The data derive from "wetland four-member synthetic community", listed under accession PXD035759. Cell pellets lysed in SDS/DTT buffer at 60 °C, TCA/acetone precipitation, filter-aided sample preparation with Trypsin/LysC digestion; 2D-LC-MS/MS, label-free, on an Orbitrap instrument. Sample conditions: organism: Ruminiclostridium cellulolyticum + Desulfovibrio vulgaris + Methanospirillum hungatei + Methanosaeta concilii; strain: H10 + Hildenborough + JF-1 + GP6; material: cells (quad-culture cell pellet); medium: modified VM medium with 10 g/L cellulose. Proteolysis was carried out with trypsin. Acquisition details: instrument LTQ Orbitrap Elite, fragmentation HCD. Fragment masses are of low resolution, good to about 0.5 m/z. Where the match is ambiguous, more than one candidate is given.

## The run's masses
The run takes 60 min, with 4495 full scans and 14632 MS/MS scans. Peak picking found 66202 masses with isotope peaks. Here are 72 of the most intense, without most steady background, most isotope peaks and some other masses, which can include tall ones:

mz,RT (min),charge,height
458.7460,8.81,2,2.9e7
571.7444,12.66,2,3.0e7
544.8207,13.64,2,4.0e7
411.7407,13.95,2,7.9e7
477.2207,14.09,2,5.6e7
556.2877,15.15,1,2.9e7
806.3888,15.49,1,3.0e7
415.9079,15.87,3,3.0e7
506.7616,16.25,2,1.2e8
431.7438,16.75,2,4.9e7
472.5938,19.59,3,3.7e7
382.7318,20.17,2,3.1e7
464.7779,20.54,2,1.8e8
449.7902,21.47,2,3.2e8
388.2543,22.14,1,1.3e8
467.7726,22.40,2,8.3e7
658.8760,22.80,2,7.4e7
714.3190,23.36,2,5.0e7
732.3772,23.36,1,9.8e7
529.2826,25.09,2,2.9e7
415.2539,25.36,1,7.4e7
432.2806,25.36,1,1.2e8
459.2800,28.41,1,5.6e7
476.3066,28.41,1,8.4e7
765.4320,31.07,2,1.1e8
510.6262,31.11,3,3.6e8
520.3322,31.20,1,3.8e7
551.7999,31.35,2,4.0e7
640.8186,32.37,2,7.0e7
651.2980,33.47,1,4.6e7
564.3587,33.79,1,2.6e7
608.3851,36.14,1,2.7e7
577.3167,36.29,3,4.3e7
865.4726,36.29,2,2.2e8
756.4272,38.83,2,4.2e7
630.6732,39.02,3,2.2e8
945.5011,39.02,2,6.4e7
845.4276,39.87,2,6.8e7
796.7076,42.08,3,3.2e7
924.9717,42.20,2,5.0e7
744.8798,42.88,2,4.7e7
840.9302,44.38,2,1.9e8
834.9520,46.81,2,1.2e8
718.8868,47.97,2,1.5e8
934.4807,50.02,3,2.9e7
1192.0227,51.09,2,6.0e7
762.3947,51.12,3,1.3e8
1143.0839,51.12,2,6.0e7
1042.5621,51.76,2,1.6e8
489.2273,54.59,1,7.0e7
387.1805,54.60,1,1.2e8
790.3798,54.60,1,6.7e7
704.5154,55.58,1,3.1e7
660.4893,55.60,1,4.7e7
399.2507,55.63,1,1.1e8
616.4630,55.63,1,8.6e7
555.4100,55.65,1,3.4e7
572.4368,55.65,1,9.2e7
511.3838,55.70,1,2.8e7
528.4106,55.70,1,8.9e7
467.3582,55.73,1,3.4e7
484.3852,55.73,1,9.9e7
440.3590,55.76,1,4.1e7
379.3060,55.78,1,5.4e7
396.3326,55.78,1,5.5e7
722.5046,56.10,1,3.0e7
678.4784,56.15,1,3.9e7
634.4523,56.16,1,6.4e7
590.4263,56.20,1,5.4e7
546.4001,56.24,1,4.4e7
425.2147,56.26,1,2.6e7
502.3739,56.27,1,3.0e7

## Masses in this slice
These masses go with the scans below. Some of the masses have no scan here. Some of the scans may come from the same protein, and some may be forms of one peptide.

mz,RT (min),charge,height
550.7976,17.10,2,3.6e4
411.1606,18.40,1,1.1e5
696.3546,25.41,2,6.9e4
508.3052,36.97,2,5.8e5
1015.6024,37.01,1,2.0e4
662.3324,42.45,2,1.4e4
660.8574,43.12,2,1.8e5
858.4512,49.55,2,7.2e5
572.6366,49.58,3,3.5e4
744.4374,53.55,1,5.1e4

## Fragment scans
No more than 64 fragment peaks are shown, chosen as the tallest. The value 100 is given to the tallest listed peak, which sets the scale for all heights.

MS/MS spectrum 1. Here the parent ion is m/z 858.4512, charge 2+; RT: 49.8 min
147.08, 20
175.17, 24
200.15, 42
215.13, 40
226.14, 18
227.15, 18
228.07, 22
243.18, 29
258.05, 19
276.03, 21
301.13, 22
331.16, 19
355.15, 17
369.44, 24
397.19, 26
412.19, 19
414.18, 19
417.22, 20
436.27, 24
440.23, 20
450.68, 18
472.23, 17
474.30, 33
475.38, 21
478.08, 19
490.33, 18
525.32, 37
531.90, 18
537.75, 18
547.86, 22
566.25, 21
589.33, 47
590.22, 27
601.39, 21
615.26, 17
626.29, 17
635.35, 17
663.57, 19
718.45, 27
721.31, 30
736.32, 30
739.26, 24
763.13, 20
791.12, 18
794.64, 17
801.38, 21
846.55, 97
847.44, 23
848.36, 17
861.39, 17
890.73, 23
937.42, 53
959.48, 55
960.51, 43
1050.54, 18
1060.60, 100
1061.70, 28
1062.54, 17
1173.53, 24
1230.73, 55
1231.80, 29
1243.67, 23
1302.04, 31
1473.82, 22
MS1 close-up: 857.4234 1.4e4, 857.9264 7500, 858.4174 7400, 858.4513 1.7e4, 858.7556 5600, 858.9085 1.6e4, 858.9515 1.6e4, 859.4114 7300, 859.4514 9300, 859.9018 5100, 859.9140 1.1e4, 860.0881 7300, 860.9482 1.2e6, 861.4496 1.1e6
Ion assignments: 175.17 -> y1+, 589.33 -> y5+, 718.45 -> y6+, 846.55 -> y8+, 959.48 -> y9+, 1060.60 -> y10+, 1230.73 -> y12+, 1473.82 -> y15+, 243.18 -> b2+, 474.30 -> y4-H2O+, 397.19 -> b4-H2O+, 525.32 -> b6-H2O+, 215.13 -> a2+, 847.44 -> y8+ M+1, 960.51 -> y9+ M+1, 1061.70 -> y10+ M+1, 1231.80 -> y12+ M+1
Top hit: ELGDAGLTIGAEPLGFR
P(correct): 0.99

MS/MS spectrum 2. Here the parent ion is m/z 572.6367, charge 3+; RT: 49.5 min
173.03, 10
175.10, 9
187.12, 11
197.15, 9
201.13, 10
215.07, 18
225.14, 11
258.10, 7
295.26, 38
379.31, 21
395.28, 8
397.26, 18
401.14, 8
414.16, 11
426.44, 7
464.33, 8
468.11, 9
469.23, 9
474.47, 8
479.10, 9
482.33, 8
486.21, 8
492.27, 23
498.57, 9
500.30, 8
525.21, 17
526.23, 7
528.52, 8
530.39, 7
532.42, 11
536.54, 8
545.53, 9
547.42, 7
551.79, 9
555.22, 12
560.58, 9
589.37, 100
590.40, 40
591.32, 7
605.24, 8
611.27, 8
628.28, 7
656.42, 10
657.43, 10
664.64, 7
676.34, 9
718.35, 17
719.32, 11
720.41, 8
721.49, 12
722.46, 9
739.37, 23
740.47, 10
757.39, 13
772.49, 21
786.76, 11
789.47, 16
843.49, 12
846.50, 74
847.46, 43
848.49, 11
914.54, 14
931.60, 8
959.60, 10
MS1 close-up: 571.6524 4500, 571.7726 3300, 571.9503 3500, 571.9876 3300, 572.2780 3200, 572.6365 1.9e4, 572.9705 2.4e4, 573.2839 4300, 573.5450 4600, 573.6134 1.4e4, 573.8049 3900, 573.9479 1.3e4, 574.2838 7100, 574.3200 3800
Same neutral mass as scan 1, at another charge and at about the same time. Shared peaks include that scan's y1+, y5+, y6+, y8+ and y9+.
Ion assignments: 175.10 -> y1+, 492.27 -> y4+, 589.37 -> y5+, 295.26 -> y5++, 718.35 -> y6+, 789.47 -> y7+, 395.28 -> y7++, 846.50 -> y8+, 959.60 -> y9+, 486.21 -> b5+, 656.42 -> b7+, 757.39 -> b8+, 464.33 -> b10++, 225.14 -> b2-H2O+, 525.21 -> b6-H2O+, 739.37 -> b8-H2O+, 215.07 -> a2+, 628.28 -> a7+, 379.31 -> y3+ or b8++, 526.23 -> b6-H2O+ M+1, 590.40 -> y5+ M+1, 740.47 -> b8-H2O+ M+1, 847.46 -> y8+ M+1
Top hit: ELGDAGLTIGAEPLGFR
P(correct): 0.99

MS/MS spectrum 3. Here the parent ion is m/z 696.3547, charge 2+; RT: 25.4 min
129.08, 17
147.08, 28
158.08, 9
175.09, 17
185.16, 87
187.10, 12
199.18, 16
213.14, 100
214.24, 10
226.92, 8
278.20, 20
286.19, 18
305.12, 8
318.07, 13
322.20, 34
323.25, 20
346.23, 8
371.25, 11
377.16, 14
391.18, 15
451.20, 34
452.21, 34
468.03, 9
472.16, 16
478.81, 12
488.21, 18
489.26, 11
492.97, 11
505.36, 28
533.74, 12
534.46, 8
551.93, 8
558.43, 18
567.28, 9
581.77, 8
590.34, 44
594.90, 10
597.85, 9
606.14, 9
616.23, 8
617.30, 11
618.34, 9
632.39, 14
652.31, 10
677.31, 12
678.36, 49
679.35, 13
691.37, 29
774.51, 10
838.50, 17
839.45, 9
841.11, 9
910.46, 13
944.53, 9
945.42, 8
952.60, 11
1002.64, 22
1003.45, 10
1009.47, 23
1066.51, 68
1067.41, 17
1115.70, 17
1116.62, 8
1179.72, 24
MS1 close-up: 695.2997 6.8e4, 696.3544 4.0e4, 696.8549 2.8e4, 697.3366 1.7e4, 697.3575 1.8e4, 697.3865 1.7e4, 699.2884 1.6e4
Ion assignments: 147.08 -> y1+, 278.20 -> y2+, 377.16 -> y3+, 505.36 -> y5+, 691.37 -> y7+, 346.23 -> y7++, 838.50 -> y8+, 952.60 -> y9+, 1009.47 -> y10+, 1066.51 -> y11+, 533.74 -> y11++, 1179.72 -> y12+, 590.34 -> y12++, 213.14 -> b2+, 944.53 -> b10+, 129.08 -> y1-H2O+, 617.30 -> y6-NH3+, 185.16 -> a2+, 839.45 -> y8+ M+1, 1067.41 -> y11+ M+1
Top hit: VLLGGNM[+15.9949]GEGAVMK
P(correct): 0.99

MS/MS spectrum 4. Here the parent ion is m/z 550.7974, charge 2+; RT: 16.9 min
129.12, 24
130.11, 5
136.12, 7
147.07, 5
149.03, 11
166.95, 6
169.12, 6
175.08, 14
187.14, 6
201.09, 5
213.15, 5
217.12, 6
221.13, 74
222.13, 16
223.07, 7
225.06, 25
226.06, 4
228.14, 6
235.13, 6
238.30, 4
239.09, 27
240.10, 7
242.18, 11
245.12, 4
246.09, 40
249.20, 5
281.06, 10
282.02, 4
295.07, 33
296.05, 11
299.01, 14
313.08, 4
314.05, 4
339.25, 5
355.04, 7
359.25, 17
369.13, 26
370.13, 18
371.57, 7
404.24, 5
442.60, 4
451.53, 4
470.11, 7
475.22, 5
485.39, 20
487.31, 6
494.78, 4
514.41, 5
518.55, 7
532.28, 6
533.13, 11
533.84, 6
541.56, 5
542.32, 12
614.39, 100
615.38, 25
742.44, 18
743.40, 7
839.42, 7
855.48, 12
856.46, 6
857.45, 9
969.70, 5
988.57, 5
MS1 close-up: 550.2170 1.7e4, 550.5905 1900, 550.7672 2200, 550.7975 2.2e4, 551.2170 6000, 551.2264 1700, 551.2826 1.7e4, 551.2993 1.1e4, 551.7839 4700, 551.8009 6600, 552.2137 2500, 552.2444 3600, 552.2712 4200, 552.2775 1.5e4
Ion assignments: 175.08 -> y1+, 404.24 -> y3+, 614.39 -> y5+, 742.44 -> y6+, 855.48 -> y7+, 969.70 -> y8+, 485.39 -> y8++, 246.09 -> b2+, 359.25 -> b3+, 487.31 -> b4+, 228.14 -> b2-H2O+, 615.38 -> y5+ M+1, 743.40 -> y6+ M+1, 856.46 -> y7+ M+1
Top hit: MNLKPLNDR
P(correct): 0.90

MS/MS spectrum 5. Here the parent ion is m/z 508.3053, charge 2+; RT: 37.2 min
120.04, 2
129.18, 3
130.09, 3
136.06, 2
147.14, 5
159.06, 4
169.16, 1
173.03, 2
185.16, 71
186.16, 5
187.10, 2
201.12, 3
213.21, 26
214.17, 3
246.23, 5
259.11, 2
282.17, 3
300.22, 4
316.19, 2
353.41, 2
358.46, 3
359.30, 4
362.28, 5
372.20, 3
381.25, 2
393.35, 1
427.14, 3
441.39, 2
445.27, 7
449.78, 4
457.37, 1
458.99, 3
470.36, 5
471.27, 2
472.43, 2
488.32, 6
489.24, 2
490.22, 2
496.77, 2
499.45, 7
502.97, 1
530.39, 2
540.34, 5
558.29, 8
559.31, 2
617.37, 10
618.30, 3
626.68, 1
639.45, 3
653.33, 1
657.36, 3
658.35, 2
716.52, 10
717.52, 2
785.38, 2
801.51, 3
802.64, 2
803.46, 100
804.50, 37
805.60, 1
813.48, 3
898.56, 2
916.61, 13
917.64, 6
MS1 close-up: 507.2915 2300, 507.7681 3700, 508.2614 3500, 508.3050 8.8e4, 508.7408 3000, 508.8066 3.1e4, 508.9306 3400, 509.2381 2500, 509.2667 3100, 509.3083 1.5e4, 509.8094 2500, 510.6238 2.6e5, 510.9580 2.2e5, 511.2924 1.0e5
Ion assignments: 147.14 -> y1+, 246.23 -> y2+, 359.30 -> y3+, 488.32 -> y4+, 617.37 -> y5+, 716.52 -> y6+, 803.46 -> y7+, 916.61 -> y8+, 213.21 -> b2+, 300.22 -> b3+, 657.36 -> b6+, 129.18 -> y1-H2O+, 130.09 -> y1-NH3+, 470.36 -> y4-H2O+, 898.56 -> y8-H2O+, 282.17 -> b3-H2O+, 639.45 -> b6-H2O+, 185.16 -> a2+, 499.45 -> precursor-H2O++, 489.24 -> y4+ M+1, 618.30 -> y5+ M+1, 658.35 -> b6+ M+1, 717.52 -> y6+ M+1, 804.50 -> y7+ M+1, 917.64 -> y8+ M+1
Top hit: VLSVEELVK
P(correct): 0.99

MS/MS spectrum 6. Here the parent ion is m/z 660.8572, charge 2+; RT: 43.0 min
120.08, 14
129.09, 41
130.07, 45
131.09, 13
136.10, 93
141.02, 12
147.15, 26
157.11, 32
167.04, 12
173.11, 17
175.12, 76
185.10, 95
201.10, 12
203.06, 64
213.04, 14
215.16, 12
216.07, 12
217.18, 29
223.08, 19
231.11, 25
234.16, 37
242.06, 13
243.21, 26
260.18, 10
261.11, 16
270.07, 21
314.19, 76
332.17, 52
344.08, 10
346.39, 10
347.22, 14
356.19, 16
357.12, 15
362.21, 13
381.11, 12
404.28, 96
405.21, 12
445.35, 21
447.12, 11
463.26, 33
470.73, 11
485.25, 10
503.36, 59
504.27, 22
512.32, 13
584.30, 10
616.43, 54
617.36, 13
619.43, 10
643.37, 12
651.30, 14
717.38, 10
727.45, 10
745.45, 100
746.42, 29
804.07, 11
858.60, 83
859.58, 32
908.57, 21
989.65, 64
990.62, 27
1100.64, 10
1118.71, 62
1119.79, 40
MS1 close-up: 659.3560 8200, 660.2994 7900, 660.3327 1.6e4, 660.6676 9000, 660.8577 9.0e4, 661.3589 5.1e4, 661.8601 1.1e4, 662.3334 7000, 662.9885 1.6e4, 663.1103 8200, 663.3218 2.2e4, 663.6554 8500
Ion assignments: 147.15 -> y1+, 234.16 -> y2+, 347.22 -> y3+, 404.28 -> y4+, 503.36 -> y5+, 616.43 -> y6+, 745.45 -> y7+, 858.60 -> y8+, 989.65 -> y9+, 1118.71 -> y10+, 203.06 -> b2+, 332.17 -> b3+, 463.26 -> b4+, 129.09 -> y1-H2O+, 130.07 -> y1-NH3+, 217.18 -> y2-NH3+, 727.45 -> y7-H2O+, 1100.64 -> y10-H2O+, 185.10 -> b2-H2O+, 314.19 -> b3-H2O+, 175.12 -> a2+, 405.21 -> y4+ M+1, 504.27 -> y5+ M+1, 617.36 -> y6+ M+1, 746.42 -> y7+ M+1, 859.58 -> y8+ M+1, 990.62 -> y9+ M+1, 1119.79 -> y10+ M+1
Top hit: TTEMIELVGLSK
P(correct): 0.99

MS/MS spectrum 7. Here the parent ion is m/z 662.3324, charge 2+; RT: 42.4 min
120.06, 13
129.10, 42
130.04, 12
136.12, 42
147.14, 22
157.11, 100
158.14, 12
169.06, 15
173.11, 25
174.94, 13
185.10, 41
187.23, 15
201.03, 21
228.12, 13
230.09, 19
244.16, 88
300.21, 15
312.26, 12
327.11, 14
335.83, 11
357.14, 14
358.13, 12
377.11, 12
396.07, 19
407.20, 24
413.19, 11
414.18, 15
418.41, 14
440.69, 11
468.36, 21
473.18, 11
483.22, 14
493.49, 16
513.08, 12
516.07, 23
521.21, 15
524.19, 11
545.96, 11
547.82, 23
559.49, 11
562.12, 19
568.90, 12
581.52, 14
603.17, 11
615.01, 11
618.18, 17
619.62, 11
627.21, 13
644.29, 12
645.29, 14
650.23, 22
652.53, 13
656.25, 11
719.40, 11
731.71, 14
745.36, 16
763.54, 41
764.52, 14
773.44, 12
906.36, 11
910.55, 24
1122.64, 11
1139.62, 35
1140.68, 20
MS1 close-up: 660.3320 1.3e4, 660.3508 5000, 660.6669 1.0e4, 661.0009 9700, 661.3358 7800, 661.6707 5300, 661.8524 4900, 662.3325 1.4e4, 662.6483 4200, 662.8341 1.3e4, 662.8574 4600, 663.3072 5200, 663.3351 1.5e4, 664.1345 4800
Ion assignments: 147.14 -> y1+, 244.16 -> y2+, 407.20 -> y3+, 521.21 -> y4+, 650.23 -> y5+, 763.54 -> y6+, 910.55 -> y7+, 1139.62 -> y9+, 185.10 -> b2+, 300.21 -> b3+, 414.18 -> b4+, 129.10 -> y1-H2O+, 745.36 -> y6-H2O+, 656.25 -> b6-H2O+, 157.11 -> a2+, 120.06 -> imm F, 136.12 -> imm Y, 764.52 -> y6+ M+1, 1140.68 -> y9+ M+1
Top hit: ALDNFLENYPK
P(correct): 0.99

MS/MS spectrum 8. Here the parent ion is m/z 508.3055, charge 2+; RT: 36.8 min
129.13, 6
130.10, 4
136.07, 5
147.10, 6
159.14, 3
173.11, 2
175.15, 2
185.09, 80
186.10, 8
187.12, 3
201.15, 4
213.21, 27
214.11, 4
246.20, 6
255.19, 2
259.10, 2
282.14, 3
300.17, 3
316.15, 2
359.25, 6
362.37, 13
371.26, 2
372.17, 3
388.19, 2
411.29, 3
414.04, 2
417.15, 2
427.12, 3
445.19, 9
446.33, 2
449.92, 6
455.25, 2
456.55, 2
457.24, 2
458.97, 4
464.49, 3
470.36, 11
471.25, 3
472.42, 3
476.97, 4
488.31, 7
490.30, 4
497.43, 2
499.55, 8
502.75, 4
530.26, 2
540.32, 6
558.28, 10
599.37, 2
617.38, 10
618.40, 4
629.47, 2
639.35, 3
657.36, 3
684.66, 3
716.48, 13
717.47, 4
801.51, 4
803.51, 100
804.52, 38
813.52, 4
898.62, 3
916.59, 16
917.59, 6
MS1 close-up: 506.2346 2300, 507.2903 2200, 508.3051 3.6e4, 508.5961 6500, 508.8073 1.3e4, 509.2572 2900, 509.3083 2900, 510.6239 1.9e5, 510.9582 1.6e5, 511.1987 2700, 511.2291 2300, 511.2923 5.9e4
The same precursor as scan 5 and at about the same time. Recurring here: scan 5's y1+, y2+, y3+, y4+, y5+, y6+, y7+ and y8+.
Ion assignments: 147.10 -> y1+, 246.20 -> y2+, 359.25 -> y3+, 488.31 -> y4+, 617.38 -> y5+, 716.48 -> y6+, 803.51 -> y7+, 916.59 -> y8+, 213.21 -> b2+, 300.17 -> b3+, 657.36 -> b6+, 129.13 -> y1-H2O+, 470.36 -> y4-H2O+, 599.37 -> y5-H2O+, 898.62 -> y8-H2O+, 282.14 -> b3-H2O+, 639.35 -> b6-H2O+, 185.09 -> a2+, 371.26 -> a4+, 499.55 -> precursor-H2O++, 618.40 -> y5+ M+1, 717.47 -> y6+ M+1, 804.52 -> y7+ M+1, 917.59 -> y8+ M+1
Top hit: VLSVEELVK
P(correct): 0.99

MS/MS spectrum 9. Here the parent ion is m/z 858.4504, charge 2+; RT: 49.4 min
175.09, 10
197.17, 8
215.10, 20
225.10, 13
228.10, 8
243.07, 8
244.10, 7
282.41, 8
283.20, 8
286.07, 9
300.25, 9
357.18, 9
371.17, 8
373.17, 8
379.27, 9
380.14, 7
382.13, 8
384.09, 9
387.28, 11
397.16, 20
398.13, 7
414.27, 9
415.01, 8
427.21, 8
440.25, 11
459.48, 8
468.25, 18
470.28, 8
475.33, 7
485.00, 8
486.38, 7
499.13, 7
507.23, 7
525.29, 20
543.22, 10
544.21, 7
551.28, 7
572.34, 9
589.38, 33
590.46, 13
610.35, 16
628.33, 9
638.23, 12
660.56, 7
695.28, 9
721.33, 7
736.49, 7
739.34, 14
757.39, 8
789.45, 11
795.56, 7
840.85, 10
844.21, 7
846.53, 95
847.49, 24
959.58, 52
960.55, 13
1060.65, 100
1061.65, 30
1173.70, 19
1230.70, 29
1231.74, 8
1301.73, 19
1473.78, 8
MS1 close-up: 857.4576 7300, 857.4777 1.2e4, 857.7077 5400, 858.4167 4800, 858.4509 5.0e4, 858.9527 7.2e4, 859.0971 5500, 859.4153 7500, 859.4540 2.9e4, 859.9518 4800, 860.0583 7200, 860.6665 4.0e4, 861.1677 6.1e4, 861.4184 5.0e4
Same precursor as scan 1 and at about the same time. Recurring here: scan 1's b2+, y1+, y5+, y8+, y9+, y10+, y12+ and y15+.
Ion assignments: 175.09 -> y1+, 379.27 -> y3+, 589.38 -> y5+, 789.45 -> y7+, 846.53 -> y8+, 959.58 -> y9+, 1060.65 -> y10+, 1173.70 -> y11+, 1230.70 -> y12+, 1301.73 -> y13+, 1473.78 -> y15+, 243.07 -> b2+, 300.25 -> b3+, 486.38 -> b5+, 543.22 -> b6+, 757.39 -> b8+, 475.33 -> y4-NH3+, 572.34 -> y5-NH3+, 225.10 -> b2-H2O+, 283.20 -> b3-NH3+, 397.16 -> b4-H2O+, 468.25 -> b5-H2O+, 525.29 -> b6-H2O+, 638.23 -> b7-H2O+, 739.34 -> b8-H2O+, 215.10 -> a2+, 387.28 -> a4+, 628.33 -> a7+, 398.13 -> b4-H2O+ M+1, 590.46 -> y5+ M+1, 847.49 -> y8+ M+1, 960.55 -> y9+ M+1, 1061.65 -> y10+ M+1, 1231.74 -> y12+ M+1
Top hit: ELGDAGLTIGAEPLGFR
P(correct): 0.99

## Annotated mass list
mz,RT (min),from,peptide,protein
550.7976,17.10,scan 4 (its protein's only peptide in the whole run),MNLKPLNDR,groES (rests on one peptide)
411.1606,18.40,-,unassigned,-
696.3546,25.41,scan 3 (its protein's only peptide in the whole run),VLLGGNM[+15.9949]GEGAVMK,MTH1175-like domain family protein (Q72FH2) (rests on one peptide)
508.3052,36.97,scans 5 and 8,VLSVEELVK,ABC transporter related (B8I7E4)
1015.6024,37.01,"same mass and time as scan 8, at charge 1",VLSVEELVK,ABC transporter related (B8I7E4)
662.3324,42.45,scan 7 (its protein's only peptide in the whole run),ALDNFLENYPK,Collagenase and related protease-like protein (B8I9E2) (rests on one peptide)
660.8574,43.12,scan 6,TTEMIELVGLSK,ABC transporter related (B8I7E4)
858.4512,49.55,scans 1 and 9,ELGDAGLTIGAEPLGFR,Beta-lactamase domain protein (B8I5P1)
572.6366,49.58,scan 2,ELGDAGLTIGAEPLGFR,Beta-lactamase domain protein (B8I5P1)
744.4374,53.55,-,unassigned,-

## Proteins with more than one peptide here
- Scans 5, 6 and 8: 2 peptides of ABC transporter related (Ccel_2703, B8I7E4). These scans cover residues 7-15 and 129-140 of its 255 residues.